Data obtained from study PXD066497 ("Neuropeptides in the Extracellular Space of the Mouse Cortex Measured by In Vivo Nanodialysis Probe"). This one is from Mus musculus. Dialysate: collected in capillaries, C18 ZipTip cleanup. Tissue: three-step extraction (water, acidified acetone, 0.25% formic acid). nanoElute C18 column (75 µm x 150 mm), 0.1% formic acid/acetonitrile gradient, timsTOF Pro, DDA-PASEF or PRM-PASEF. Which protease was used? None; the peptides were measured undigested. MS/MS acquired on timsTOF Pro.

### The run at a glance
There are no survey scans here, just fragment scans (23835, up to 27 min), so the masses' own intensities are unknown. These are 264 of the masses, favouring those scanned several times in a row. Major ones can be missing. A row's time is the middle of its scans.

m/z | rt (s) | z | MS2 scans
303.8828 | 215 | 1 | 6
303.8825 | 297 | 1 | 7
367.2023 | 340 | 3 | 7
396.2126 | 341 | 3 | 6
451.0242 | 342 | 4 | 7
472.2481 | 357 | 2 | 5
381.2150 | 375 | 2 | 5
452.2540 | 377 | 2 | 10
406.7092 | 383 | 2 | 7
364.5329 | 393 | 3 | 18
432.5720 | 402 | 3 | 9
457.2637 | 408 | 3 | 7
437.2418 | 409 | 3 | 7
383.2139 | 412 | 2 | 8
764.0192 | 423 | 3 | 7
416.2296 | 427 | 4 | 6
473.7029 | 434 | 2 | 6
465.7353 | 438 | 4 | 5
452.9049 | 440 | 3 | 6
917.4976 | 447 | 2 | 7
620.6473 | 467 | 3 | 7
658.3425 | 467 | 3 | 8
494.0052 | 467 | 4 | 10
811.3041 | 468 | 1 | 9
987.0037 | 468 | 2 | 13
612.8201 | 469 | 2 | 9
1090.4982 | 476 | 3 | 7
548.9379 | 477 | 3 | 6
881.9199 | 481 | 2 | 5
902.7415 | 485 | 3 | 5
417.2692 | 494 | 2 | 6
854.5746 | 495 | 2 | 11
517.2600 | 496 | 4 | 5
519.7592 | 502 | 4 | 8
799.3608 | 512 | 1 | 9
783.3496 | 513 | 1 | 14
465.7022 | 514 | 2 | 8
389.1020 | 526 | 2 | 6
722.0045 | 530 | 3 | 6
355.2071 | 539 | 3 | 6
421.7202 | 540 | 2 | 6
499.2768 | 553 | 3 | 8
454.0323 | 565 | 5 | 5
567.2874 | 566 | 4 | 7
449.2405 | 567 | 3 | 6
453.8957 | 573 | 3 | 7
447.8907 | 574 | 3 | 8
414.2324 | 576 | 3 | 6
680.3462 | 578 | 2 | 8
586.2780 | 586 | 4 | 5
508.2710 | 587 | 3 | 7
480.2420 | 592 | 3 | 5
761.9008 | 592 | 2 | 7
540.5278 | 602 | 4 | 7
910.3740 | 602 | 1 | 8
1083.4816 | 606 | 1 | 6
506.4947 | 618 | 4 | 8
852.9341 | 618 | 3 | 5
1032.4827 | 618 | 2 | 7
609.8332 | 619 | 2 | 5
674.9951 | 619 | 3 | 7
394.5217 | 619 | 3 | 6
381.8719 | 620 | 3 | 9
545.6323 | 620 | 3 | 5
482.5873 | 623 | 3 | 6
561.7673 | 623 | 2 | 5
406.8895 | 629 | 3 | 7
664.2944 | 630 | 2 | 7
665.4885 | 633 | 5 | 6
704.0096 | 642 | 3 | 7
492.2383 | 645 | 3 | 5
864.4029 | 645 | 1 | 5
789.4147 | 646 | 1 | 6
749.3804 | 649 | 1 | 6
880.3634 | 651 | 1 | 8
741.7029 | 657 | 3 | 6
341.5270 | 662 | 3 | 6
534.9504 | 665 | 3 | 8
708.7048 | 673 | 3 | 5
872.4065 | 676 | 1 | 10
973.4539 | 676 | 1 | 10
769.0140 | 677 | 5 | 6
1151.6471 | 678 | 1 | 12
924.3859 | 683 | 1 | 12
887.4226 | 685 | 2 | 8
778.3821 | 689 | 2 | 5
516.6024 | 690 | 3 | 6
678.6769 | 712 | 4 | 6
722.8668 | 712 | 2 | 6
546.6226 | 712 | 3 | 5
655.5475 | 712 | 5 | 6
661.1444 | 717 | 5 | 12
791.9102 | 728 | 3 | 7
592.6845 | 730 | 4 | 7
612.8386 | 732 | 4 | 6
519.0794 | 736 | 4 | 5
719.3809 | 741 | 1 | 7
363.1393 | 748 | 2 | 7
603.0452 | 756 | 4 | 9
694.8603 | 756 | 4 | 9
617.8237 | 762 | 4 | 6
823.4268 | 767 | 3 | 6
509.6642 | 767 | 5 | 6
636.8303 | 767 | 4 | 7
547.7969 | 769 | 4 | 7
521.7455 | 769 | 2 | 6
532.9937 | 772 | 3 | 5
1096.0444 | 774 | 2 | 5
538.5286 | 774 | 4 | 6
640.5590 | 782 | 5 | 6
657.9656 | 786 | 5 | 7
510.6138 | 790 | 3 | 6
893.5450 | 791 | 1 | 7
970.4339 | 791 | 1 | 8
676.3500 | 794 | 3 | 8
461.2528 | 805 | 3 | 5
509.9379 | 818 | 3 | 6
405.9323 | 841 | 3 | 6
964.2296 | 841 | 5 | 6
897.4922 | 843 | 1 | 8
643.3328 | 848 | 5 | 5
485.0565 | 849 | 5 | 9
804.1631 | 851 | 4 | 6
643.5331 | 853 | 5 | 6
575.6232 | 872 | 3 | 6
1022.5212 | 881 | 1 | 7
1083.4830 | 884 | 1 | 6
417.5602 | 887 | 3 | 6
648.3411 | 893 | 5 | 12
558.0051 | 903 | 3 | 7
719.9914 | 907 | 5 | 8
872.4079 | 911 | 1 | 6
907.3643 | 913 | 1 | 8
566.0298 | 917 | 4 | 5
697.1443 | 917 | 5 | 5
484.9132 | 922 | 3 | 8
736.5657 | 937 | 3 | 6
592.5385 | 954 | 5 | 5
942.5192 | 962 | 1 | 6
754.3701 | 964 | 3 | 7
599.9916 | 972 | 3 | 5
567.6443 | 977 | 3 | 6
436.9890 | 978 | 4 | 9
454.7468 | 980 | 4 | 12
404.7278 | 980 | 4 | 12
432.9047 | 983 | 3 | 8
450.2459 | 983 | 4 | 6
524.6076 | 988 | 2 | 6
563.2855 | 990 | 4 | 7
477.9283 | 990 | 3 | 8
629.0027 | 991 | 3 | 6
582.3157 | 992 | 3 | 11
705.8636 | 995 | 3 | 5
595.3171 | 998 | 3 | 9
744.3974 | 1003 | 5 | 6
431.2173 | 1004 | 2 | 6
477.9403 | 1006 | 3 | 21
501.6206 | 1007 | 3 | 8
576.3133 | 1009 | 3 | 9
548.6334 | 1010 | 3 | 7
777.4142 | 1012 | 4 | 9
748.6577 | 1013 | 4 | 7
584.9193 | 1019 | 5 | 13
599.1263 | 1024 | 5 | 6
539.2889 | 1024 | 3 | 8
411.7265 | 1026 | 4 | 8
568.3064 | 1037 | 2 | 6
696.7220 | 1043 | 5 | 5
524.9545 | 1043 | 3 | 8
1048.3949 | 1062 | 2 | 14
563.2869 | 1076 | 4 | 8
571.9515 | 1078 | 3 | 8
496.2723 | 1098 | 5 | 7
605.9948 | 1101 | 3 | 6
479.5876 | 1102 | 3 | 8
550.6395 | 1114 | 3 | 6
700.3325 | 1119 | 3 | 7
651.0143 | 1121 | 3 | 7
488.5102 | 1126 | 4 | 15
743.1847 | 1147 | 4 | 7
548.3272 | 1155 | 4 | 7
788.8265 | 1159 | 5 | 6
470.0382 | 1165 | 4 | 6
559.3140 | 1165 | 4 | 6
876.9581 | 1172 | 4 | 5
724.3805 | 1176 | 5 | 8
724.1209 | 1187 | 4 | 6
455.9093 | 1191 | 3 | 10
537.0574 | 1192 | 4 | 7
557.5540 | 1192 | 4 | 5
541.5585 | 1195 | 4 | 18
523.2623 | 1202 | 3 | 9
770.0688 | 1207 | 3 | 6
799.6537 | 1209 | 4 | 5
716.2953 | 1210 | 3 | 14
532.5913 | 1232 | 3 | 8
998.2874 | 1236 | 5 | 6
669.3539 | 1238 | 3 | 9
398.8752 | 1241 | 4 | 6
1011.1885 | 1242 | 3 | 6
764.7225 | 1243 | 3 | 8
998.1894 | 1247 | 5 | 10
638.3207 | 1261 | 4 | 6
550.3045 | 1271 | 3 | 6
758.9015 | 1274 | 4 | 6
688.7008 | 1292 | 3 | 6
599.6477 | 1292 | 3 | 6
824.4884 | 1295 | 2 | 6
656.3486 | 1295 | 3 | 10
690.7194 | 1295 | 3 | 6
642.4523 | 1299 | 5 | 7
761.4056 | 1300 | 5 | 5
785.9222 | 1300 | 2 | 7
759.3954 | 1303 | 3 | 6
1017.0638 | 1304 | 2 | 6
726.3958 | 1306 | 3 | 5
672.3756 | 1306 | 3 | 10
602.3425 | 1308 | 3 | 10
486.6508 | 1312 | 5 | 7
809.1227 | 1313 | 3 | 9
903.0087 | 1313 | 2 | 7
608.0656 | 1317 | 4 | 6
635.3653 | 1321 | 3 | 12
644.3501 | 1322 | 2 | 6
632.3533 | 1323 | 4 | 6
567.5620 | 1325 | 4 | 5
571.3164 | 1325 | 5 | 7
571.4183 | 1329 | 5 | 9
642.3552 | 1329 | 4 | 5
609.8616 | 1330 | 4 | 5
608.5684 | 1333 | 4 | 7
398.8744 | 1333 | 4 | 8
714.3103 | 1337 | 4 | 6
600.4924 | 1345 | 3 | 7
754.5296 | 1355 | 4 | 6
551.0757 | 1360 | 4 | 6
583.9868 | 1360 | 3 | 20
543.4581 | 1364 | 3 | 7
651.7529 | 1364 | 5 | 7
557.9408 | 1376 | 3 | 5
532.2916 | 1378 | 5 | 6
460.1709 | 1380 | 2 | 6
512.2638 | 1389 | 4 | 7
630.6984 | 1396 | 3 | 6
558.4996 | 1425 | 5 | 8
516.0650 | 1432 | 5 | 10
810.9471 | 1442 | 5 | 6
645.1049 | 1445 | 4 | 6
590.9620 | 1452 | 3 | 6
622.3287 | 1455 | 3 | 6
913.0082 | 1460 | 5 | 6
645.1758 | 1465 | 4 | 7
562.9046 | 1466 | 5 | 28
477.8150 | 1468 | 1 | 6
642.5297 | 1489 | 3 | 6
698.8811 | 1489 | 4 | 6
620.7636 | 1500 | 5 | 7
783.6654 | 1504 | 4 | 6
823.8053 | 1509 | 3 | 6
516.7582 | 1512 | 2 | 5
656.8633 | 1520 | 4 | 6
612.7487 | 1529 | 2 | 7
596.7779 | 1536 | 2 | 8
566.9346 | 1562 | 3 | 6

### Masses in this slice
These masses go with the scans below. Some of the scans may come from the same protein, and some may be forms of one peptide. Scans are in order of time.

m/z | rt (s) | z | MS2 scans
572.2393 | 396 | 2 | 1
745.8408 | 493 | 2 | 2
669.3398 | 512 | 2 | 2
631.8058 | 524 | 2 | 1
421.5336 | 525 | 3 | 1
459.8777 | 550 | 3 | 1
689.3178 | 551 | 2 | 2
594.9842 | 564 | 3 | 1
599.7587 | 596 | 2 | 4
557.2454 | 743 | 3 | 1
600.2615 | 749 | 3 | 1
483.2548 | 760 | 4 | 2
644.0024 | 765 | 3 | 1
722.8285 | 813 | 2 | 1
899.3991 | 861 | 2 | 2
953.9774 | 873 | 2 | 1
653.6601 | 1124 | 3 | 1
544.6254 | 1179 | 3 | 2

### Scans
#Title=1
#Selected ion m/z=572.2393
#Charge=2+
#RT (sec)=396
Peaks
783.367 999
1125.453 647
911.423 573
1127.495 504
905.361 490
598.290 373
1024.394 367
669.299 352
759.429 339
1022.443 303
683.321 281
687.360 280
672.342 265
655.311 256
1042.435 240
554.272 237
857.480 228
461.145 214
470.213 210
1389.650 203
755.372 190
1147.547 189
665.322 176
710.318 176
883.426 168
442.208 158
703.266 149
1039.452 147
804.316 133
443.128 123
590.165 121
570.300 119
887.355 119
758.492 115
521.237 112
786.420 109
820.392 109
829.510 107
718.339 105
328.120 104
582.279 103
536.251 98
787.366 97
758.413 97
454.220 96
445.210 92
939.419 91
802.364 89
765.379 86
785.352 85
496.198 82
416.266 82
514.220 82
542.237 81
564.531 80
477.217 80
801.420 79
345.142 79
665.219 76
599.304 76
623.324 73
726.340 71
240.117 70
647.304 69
Interpreted peaks: y4 at 461.145 | y6 at 703.266 | y7 at 804.316 | y8 at 905.361 | y9 at 1042.435 | b7 at 820.392 | b8 2+ at 454.220 | b9 at 1022.443 | y4-H2O at 443.128 | y8-H2O at 887.355 | b6-H2O at 665.322 | b8-H2O 2+ at 445.210
Match: THTTLEHSDC, 0.99

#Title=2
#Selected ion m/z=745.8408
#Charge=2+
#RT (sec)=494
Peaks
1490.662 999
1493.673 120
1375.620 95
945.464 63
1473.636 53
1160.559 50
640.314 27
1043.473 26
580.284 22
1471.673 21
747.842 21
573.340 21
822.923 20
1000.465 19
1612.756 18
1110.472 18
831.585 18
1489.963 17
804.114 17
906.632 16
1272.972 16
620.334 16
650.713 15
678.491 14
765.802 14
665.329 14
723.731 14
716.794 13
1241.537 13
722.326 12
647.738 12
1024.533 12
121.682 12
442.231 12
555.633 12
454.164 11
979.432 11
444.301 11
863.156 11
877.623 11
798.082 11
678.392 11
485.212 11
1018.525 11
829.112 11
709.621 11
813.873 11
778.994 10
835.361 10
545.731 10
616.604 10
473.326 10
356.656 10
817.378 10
Interpreted peaks: y3 at 444.301 | y4 at 573.340 | y7 at 945.464 | y9 2+ at 580.284 | y11 at 1375.620 | y8-NH3 at 1043.473 | prec at 1490.662
Match: DTDVDENEERLR, 0.70

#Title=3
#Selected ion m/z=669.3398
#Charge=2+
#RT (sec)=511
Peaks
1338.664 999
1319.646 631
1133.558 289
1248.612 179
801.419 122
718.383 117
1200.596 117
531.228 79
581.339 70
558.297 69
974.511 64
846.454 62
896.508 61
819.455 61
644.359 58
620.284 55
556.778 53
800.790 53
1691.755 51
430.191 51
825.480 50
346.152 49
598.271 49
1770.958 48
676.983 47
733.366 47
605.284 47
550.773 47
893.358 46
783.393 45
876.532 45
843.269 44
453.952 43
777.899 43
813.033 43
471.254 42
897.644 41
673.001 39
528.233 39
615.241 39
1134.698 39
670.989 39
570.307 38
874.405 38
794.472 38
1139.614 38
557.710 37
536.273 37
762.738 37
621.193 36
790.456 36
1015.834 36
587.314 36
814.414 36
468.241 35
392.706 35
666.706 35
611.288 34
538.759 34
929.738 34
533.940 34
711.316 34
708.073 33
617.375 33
Interpreted peaks: y6 at 620.284 | y7 at 733.366 | y8 at 846.454 | y9 at 974.511 | y11 at 1200.596 | b6 at 718.383 | b11 at 1248.612 | b3-H2O at 346.152 | b7-H2O at 801.419 | b10-H2O 2+ at 558.297
Match: HPEQLITGKEDA, 0.99

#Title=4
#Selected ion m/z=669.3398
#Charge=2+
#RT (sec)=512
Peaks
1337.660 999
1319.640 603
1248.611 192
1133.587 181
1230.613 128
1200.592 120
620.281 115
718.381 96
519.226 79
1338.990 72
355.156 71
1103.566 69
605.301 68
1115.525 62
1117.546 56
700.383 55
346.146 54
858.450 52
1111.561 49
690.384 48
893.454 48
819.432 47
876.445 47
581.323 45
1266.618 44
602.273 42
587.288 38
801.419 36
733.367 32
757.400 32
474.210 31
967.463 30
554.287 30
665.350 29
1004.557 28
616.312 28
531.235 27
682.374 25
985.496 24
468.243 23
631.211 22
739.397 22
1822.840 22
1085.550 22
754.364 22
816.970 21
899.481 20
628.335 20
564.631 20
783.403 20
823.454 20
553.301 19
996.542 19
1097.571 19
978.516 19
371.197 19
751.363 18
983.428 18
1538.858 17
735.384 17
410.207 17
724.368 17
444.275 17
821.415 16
Same precursor as scan 3 and at about the same time. Shared peaks include scan 3's b6, b11, y6, y7 and y11.
Interpreted peaks: y6 at 620.281 | y7 at 733.367 | y10 at 1103.566 | y11 at 1200.592 | b5 at 605.301 | b6 at 718.381 | b7 at 819.432 | b8 at 876.445 | b9 at 1004.557 | b10 at 1133.587 | b11 at 1248.611 | y6-H2O at 602.273 | y10-H2O at 1085.550 | b3-H2O at 346.146 | b4-H2O at 474.210 | b5-H2O at 587.288 | b6-H2O at 700.383 | b7-H2O at 801.419 | b8-H2O at 858.450 | b11-H2O at 1230.613 | a6 at 690.384 | prec at 1337.660 | int. PEQ at 355.156 | int. PEQL at 468.243 | int. PEQLI at 581.323 | int. PEQLIT at 682.374
Match: HPEQLITGKEDA, 0.99

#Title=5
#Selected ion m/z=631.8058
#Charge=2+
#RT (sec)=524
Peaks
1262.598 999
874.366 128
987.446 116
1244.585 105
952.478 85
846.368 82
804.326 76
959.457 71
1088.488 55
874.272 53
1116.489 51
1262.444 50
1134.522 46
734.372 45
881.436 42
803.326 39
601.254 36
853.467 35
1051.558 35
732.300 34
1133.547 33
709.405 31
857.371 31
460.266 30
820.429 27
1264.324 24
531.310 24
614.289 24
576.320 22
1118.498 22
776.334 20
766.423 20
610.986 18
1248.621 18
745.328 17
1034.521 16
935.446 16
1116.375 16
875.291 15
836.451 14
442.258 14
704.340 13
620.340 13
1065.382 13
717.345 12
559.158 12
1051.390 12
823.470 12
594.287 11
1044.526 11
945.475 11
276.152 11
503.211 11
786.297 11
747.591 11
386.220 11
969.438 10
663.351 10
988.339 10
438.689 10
Interpreted peaks: y2 at 276.152 | y4 at 460.266 | y5 at 531.310 | y10 at 1133.547 | b5 at 601.254 | b6 at 732.300 | b7 at 803.326 | b8 at 874.366 | b9 at 987.446 | b10 at 1116.489 | y4-H2O at 442.258 | b7-NH3 at 786.297 | b9-H2O at 969.438 | a8 at 846.368 | a9 at 959.457 | a10 at 1088.488 | prec at 1262.598
Match: EAREDMAALEK, 0.98

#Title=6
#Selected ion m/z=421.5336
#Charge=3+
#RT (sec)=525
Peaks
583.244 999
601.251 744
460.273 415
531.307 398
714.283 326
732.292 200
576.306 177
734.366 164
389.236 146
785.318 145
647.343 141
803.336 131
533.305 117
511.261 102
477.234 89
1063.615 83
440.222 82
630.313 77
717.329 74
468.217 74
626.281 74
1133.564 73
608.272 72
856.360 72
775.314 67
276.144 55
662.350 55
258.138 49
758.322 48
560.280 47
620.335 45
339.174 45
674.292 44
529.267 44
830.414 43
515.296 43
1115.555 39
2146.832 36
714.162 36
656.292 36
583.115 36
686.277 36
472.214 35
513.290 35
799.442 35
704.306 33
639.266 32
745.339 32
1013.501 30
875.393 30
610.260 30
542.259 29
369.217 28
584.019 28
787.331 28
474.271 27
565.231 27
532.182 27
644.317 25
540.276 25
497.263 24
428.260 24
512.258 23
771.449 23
Same neutral mass as scan 5, at another charge and at about the same time. Recurring here: that scan's b5, b6, b7, y4, y5 and y10.
Interpreted peaks: y3 at 389.236 | y4 at 460.273 | y5 at 531.307 | y6 at 662.350 | y10 at 1133.564 | b5 at 601.251 | b6 at 732.292 | b7 at 803.336 | y2-H2O at 258.138 | y10-H2O at 1115.555 | b3-H2O at 339.174 | b4-H2O at 468.217 | b5-H2O at 583.244 | b6-H2O at 714.283 | b7-H2O at 785.318 | b8-H2O at 856.360 | int. ARED at 472.214
Match: EAREDMAALEK, 0.90

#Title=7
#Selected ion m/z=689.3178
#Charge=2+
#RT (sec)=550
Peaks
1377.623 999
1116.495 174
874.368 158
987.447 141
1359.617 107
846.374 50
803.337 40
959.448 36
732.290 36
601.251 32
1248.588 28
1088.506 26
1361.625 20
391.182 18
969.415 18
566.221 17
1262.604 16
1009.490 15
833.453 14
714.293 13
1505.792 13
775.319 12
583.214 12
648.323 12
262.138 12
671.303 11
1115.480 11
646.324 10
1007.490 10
Against scan 5, the neutral mass is about 115.02 Da heavier. The peaks in common include scan 5's b5, b6, b7, b8, b9 and b10. Moved by the same mass: that scan's y2 to 391.182 (y3 here), y10 to 1248.588 (y11 here).
Interpreted peaks: y2 at 262.138 | y3 at 391.182 | y11 at 1248.588 | b5 at 601.251 | b6 at 732.290 | b7 at 803.337 | b8 at 874.368 | b9 at 987.447 | b10 at 1116.495 | b6-H2O at 714.293 | a8 at 846.374 | a10 at 1088.506 | prec at 1377.623
Match: EAREDMAALEKD, 0.99

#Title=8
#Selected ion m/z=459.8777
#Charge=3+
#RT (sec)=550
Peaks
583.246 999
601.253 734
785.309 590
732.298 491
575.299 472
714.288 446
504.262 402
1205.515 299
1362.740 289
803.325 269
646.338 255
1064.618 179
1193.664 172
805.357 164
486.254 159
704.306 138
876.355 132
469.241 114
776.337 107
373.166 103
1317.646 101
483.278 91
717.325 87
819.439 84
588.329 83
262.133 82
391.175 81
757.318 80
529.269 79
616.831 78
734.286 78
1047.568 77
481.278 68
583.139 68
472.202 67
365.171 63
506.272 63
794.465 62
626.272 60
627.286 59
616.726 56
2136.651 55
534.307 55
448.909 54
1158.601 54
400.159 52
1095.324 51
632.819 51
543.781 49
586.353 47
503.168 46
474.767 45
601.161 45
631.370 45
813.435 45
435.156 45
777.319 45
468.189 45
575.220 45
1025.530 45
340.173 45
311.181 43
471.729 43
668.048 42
Same neutral mass as scan 7, at another charge and at about the same time. The peaks in common include that scan's b5, b6, b7, y2 and y3.
Interpreted peaks: y2 at 262.133 | y3 at 391.175 | y4 at 504.262 | y5 at 575.299 | y6 at 646.338 | b5 at 601.253 | b6 at 732.298 | b7 at 803.325 | y3-H2O at 373.166 | y4-H2O at 486.254 | b5-H2O at 583.246 | b6-H2O at 714.288 | b7-H2O at 785.309
Match: EAREDMAALEKD, 0.90

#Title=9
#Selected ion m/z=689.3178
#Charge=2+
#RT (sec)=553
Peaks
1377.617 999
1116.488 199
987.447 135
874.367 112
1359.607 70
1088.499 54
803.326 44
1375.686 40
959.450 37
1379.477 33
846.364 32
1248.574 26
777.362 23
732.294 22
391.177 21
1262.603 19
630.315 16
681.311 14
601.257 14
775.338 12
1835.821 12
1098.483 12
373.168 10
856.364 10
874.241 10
The same precursor as scan 7 and at about the same time. The peaks in common include that scan's b5, b6, b7, b8, b9, b10, y3 and y11.
Interpreted peaks: y3 at 391.177 | y7 at 777.362 | y11 at 1248.574 | b5 at 601.257 | b6 at 732.294 | b7 at 803.326 | b8 at 874.367 | b9 at 987.447 | b10 at 1116.488 | y3-H2O at 373.168 | b8-H2O at 856.364 | b10-H2O at 1098.483 | a7 at 775.338 | a8 at 846.364 | a9 at 959.450 | a10 at 1088.499 | prec at 1377.617
Match: EAREDMAALEKD, 0.99

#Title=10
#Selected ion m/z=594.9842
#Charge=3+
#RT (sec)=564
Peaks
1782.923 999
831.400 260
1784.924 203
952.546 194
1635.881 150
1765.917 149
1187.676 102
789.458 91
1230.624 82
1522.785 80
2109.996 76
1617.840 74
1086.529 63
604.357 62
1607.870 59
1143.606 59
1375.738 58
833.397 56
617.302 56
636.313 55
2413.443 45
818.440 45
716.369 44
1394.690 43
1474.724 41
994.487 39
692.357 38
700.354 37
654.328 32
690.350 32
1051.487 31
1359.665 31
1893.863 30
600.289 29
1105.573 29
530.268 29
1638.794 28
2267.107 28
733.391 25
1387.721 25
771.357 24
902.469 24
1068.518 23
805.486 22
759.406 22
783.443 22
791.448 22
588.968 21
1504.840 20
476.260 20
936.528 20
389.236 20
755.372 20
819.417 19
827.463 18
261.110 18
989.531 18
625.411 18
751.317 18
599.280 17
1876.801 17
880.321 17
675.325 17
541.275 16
Interpreted peaks: y3 at 389.236 | y4 at 476.260 | y5 at 604.357 | y8 at 952.546 | b4 at 530.268 | b5 at 617.302 | b6 at 716.369 | b7 at 831.400 | b9 at 1051.487 | b11 2+ at 654.328 | b12 at 1394.690 | b13 at 1522.785 | b14 at 1635.881 | b14 2+ at 818.440 | y13-H2O at 1504.840 | b5-H2O at 599.280 | b5-NH3 at 600.289 | b14-H2O at 1617.840 | a14 at 1607.870 | prec-H2O 3+ at 588.968 | prec at 1782.923
Match: MERLSVDYGKKSKLE, 0.99

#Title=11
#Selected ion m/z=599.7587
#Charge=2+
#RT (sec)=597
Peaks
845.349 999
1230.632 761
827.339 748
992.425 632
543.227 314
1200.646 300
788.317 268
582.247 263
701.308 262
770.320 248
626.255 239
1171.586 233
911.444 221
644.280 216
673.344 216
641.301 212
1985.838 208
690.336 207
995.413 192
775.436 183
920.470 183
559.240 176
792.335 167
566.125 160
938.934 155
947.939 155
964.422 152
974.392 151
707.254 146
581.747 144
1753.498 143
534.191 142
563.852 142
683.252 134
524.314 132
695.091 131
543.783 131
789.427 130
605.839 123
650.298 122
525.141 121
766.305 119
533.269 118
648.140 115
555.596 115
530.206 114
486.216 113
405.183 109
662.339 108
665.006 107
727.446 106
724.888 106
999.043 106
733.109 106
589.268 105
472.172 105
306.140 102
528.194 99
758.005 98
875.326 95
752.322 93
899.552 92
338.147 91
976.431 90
Interpreted peaks: y9 at 770.320 | y10 at 827.339 | b5 at 486.216 | b6 at 543.227 | b7 at 644.280 | b8 at 701.308 | b9 at 788.317 | b10 at 845.349 | b11 at 992.425 | y9-H2O at 752.322 | b7-H2O at 626.255 | b11-H2O at 974.392 | a11 at 964.422
Match: HSFGGGTGSGFTS, 0.99

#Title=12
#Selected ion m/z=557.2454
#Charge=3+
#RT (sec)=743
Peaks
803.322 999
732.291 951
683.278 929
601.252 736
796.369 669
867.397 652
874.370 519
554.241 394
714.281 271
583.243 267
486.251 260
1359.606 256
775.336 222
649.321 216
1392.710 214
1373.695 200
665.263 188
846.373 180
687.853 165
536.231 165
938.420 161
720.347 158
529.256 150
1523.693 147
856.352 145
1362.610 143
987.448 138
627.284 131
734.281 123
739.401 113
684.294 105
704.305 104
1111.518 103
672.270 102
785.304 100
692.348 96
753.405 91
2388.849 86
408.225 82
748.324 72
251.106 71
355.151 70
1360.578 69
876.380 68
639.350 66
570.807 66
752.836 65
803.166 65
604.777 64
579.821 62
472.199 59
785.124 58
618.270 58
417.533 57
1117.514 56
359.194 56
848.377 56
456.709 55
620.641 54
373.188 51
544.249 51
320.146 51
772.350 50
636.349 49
Relative to scan 7, this peptide measures about 292.09 Da heavier. Shared peaks include that scan's b5, b6, b7, b8 and b9. Shifted by that mass: that scan's y2 to 554.241 (y4 here), y3 to 683.278 (y5 here).
Interpreted peaks: y4 at 554.241 | y5 at 683.278 | y6 at 796.369 | y7 at 867.397 | y8 at 938.420 | b5 at 601.252 | b6 at 732.291 | b7 at 803.322 | b8 at 874.370 | b9 at 987.448 | b12 at 1359.606 | y4-H2O at 536.231 | y5-H2O at 665.263 | b5-H2O at 583.243 | b6-H2O at 714.281 | b7-H2O at 785.304 | b8-H2O at 856.352 | b13-H2O 2+ at 752.836 | a7 at 775.336 | a8 at 846.373 | int. LEKD at 486.251
Match: EAREDMAALEKDYE, 0.99

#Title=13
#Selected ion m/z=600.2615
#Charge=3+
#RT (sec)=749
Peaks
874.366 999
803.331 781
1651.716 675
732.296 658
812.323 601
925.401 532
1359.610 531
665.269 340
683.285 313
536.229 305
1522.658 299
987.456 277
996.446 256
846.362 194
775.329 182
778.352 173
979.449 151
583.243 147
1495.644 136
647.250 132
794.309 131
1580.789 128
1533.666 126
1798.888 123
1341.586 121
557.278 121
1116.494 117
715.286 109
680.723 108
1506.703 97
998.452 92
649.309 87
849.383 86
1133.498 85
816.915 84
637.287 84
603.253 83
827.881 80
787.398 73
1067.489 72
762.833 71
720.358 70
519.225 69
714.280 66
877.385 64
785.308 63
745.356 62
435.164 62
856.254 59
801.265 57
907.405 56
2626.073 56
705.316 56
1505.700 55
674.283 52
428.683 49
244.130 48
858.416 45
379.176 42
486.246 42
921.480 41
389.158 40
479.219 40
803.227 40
Compared with scan 12, the neutral mass is about 129.05 Da heavier. Shared peaks include that scan's b6, b7, b8, b9 and b12. Shifted by that mass: scan 12's y4 to 683.285 (y5 here), y5 to 812.323 (y6 here), y6 to 925.401 (y7 here), y7 to 996.446 (y8 here), y8 to 1067.489 (y9 here).
Interpreted peaks: y5 at 683.285 | y6 at 812.323 | y7 at 925.401 | y8 at 996.446 | y9 at 1067.489 | b6 at 732.296 | b7 at 803.331 | b8 at 874.366 | b9 at 987.456 | b10 at 1116.494 | b12 at 1359.610 | b13 at 1522.658 | b14 at 1651.716 | y5-H2O at 665.269 | y6-H2O at 794.309 | y7-H2O at 907.405 | b5-H2O at 583.243 | b6-H2O at 714.280 | b8-H2O 2+ at 428.683 | b12-H2O at 1341.586 | int. KD at 244.130 | int. EKDY at 536.229
Match: EAREDMAALEKDYEE, 0.99

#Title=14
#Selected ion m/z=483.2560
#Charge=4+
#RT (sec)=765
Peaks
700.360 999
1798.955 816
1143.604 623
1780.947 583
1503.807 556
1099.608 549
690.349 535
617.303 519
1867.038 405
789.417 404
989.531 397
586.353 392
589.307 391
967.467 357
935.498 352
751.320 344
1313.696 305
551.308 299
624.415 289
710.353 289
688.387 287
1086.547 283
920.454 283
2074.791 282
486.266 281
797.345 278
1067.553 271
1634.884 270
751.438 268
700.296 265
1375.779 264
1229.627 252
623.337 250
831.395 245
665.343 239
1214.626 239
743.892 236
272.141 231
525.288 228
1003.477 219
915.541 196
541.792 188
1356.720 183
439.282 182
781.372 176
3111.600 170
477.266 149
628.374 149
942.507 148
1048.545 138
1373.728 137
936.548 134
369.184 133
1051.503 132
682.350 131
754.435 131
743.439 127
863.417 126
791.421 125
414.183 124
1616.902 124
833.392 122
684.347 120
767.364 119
Against scan 10, the neutral mass is about 147.06 Da heavier. Recurring here: scan 10's b5 and b7. Moved by the same mass: scan 10's y4 to 623.337 (y5 here), y5 to 751.438 (y6 here), y8 to 1099.608 (y9 here).
Interpreted peaks: y5 at 623.337 | y6 at 751.438 | y8 at 936.548 | y9 at 1099.608 | y10 at 1214.626 | y11 at 1313.696 | y15 at 1798.955 | b5 at 617.303 | b7 at 831.395 | y9-NH3 2+ at 541.792 | y15-H2O at 1780.947 | a5 at 589.307 | int. ERLS at 486.266
Match: MERLSVDYGKKSKLEF, 0.99
Probable second peptide in the scan: WISKQEYDESGPSIVHRKCF (5+), giving y5 at 690.349 | y6 at 789.417 | y8 at 989.531 | y10 at 1143.604

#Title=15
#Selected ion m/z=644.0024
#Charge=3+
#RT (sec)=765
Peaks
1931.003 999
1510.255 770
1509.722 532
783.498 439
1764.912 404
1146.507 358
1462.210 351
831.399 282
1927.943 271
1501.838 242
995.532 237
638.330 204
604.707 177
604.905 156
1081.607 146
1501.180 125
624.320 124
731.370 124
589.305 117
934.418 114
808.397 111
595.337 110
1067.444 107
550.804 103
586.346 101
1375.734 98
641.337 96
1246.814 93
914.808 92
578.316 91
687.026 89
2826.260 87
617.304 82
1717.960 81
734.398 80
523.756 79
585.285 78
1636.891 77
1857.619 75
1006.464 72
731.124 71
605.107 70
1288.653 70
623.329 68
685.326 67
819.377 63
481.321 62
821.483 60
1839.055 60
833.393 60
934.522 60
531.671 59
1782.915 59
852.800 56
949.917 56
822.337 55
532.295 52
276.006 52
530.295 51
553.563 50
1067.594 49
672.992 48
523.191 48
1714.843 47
The same neutral mass as scan 14, in a different charge state and at about the same time. The peaks in common include scan 14's b5, b7 and y5.
Interpreted peaks: y5 at 623.329 | b5 at 617.304 | b7 at 831.399 | b15 at 1764.912 | y6-NH3 at 734.398 | y9-H2O at 1081.607 | prec-NH3 3+ at 638.330
Match: MERLSVDYGKKSKLEF, 0.90

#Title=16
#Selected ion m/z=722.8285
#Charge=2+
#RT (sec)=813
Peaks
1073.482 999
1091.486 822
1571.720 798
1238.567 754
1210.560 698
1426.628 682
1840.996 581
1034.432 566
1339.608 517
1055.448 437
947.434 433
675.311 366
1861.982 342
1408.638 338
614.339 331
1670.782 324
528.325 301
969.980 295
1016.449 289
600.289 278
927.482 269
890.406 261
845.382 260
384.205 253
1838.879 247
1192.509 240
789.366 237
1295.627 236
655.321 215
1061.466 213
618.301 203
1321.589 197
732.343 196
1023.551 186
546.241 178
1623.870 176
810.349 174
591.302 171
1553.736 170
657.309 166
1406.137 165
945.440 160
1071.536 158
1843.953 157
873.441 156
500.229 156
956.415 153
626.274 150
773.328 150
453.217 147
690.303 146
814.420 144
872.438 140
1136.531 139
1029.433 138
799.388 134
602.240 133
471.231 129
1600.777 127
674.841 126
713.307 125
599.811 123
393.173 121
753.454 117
Compared with scan 11, this peptide measures about 246.14 Da heavier. Shifted by that mass: that scan's b5 to 732.343 (b7 here), b6 to 789.366 (b8 here), b7 to 890.406 (b9 here), b8 to 947.434 (b10 here), b10 to 1091.486 (b12 here).
Interpreted peaks: y8 at 713.307 | y12 at 1061.466 | b3 at 384.205 | b4 at 471.231 | b5 at 618.301 | b7 at 732.343 | b8 at 789.366 | b9 at 890.406 | b10 at 947.434 | b12 at 1091.486 | b12 2+ at 546.241 | b13 at 1238.567 | b14 at 1339.608 | y4-H2O at 393.173 | y11-H2O at 956.415 | b4-H2O at 453.217 | b5-H2O at 600.289 | b6-H2O at 657.309 | b11-H2O at 1016.449 | b12-H2O at 1073.482 | b14-H2O at 1321.589 | a13 at 1210.560
Match: VFHSFGGGTGSGFTS, 0.99

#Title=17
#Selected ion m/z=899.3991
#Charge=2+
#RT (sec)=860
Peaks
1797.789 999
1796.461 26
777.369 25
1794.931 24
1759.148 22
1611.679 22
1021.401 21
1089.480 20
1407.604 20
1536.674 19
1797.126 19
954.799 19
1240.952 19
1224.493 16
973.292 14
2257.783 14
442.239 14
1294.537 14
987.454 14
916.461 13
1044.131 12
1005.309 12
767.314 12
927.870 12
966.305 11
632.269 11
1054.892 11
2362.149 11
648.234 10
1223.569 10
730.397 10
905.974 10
Compared with scan 7, the neutral mass is about 420.16 Da heavier. Shifted by that mass: scan 7's b8 to 1294.537 (b12 here), b9 to 1407.604 (b13 here), b10 to 1536.674 (b14 here).
Interpreted peaks: y7 at 777.369 | b12 at 1294.537 | b13 at 1407.604 | b14 at 1536.674 | prec at 1797.789
Match: GEFSEAREDMAALEKD, 0.90

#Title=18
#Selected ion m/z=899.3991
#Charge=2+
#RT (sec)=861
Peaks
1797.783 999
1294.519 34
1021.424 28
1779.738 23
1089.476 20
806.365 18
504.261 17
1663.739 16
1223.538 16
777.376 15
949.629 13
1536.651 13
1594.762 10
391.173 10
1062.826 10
Same precursor as scan 17 and at about the same time. Shared peaks include scan 17's b12, b14 and y7.
Interpreted peaks: y3 at 391.173 | y4 at 504.261 | y7 at 777.376 | y14 2+ at 806.365 | b9 at 1021.424 | b12 at 1294.519 | b14 at 1536.651 | prec at 1797.783
Match: GEFSEAREDMAALEKD, 0.90

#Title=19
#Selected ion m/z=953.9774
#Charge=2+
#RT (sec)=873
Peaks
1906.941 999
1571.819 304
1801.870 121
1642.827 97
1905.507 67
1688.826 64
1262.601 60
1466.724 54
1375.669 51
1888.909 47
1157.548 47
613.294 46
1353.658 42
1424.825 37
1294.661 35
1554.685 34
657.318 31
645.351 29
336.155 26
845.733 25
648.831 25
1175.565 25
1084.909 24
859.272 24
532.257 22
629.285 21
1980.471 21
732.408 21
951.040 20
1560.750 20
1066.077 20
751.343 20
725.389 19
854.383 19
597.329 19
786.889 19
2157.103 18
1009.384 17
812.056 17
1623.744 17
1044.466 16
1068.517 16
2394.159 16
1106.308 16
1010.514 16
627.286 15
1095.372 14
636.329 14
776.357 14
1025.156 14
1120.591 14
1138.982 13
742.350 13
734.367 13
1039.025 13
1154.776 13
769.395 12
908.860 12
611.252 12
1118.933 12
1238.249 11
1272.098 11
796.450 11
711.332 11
Interpreted peaks: y5 at 613.294 | y6 at 776.357 | y10 at 1175.565 | y11 at 1262.601 | y12 at 1375.669 | y14 at 1571.819 | y15 at 1642.827 | b3 at 336.155 | b6 at 645.351 | b12 at 1294.661 | b14 at 1560.750 | b15 at 1688.826 | y10-H2O at 1157.548 | prec at 1906.941
Match: TYAPVISAEKAYHEQLS, 0.99

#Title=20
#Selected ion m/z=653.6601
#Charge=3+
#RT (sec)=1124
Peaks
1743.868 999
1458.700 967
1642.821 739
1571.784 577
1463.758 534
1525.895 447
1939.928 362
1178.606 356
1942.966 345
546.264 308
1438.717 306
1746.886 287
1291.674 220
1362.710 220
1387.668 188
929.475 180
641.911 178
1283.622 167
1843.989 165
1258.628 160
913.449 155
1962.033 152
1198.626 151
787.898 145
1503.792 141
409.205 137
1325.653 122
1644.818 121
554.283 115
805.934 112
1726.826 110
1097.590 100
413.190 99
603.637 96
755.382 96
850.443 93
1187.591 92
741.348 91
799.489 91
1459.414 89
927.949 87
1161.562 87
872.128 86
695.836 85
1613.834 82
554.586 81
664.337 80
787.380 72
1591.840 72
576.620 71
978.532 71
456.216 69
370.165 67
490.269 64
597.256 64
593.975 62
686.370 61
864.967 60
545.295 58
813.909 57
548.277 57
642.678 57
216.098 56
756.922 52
Interpreted peaks: y3 at 409.205 | y4 at 546.264 | y9 at 1187.591 | y10 at 1258.628 | y11 at 1387.668 | y12 at 1458.700 | y13 at 1571.784 | y14 at 1642.821 | y14 3+ at 548.277 | y15 at 1743.868 | b2 at 216.098 | y7-NH3 at 913.449
Match: NTTAIAEAWARLDHKFD, 0.99

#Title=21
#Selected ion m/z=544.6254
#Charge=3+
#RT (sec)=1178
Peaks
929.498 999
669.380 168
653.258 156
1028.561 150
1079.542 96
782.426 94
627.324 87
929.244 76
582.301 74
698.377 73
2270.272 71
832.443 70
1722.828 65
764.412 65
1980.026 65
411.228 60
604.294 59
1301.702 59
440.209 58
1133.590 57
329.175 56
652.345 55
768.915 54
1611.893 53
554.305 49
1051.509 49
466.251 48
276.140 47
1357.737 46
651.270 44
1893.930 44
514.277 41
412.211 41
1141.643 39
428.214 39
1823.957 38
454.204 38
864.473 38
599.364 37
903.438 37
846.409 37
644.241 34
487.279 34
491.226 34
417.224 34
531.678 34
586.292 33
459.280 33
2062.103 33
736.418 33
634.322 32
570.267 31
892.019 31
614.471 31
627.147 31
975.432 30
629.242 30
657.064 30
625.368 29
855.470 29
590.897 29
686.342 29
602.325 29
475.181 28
Interpreted peaks: y5 at 669.380 | y6 at 832.443 | y7 at 929.498 | y8 at 1028.561 | y9 at 1141.643 | b4 at 491.226 | y5-NH3 at 652.345 | b5-H2O at 586.292 | b6-NH3 at 686.342 | b7-H2O at 782.426 | int. YPR at 417.224 | int. PYPR at 514.277 | int. PYPRIH at 764.412
Match: FQTNLVPYPRIHF, 0.90

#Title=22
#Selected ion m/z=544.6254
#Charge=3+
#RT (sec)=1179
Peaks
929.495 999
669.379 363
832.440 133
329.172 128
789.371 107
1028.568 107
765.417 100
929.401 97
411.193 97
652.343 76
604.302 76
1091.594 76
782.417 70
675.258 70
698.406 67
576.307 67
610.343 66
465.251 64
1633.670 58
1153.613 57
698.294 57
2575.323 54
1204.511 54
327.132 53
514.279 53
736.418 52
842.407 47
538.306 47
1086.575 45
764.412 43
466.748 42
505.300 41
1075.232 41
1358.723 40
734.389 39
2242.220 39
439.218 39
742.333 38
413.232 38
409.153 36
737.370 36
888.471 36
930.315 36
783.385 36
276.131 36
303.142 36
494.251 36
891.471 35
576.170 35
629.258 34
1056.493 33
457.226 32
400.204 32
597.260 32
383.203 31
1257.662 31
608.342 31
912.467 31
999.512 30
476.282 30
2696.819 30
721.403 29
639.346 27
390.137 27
Same precursor as scan 21 and at about the same time. The peaks in common include scan 21's y5, y6, y7 and y8.
Interpreted peaks: y2 at 303.142 | y5 at 669.379 | y6 at 832.440 | y7 at 929.495 | y7 2+ at 465.251 | y8 at 1028.568 | b2 at 276.131 | b5 at 604.302 | y5-NH3 at 652.343 | y7-NH3 at 912.467 | y12-NH3 2+ at 734.389 | b7-H2O at 782.417 | b7-NH3 at 783.385 | a5 at 576.307 | int. PYPRIH at 764.412
Match: FQTNLVPYPRIHF, 0.99

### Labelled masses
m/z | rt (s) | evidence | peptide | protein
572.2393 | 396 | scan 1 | THTTLEHSDC | Tuba1a (or a close relative)
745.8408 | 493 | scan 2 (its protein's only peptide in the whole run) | DTDVDENEERLR (uncertain) | Atp2b3, if the peptide is right (rests on one peptide)
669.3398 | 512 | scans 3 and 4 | HPEQLITGKEDA | Tuba1a (or a close relative)
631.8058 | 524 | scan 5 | EAREDMAALEK | Tuba1a (or a close relative)
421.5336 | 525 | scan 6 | EAREDMAALEK | Tuba1a (or a close relative)
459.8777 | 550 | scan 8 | EAREDMAALEKD | Tuba1a (or a close relative)
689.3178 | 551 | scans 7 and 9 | EAREDMAALEKD | Tuba1a (or a close relative)
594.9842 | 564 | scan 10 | MERLSVDYGKKSKLE | Tuba1a (or a close relative)
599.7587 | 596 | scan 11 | HSFGGGTGSGFTS | Tuba1a (or a close relative)
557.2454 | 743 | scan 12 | EAREDMAALEKDYE | Tuba1a (or a close relative)
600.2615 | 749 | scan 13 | EAREDMAALEKDYEE | Tuba1a (or a close relative)
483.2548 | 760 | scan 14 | MERLSVDYGKKSKLEF | Tuba1a (or a close relative)
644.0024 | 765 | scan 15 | MERLSVDYGKKSKLEF | Tuba1a (or a close relative)
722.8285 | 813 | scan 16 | VFHSFGGGTGSGFTS | Tuba1a (or a close relative)
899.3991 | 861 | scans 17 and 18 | GEFSEAREDMAALEKD | Tuba1a (or a close relative)
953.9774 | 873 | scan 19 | TYAPVISAEKAYHEQLS | Tuba1a (or a close relative)
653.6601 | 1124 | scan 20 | NTTAIAEAWARLDHKFD | Tuba1a (or a close relative)
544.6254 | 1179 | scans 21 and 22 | FQTNLVPYPRIHF | Tuba1a (or a close relative)

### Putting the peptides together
- Scans 1, 3, 4, 5, 6, 7, 8, 9, 10, 11, 12, 13, 14, 15, 16, 17, 18, 19, 20, 21 and 22: 14 peptides of Tubulin alpha-1A chain (Tuba1a, P68369). These scans cover residues 88-99, 137-151, 154-169, 191-200, 255-267, 271-287, 380-396 and 416-434 of its 451 residues. Each could also come from a close relative.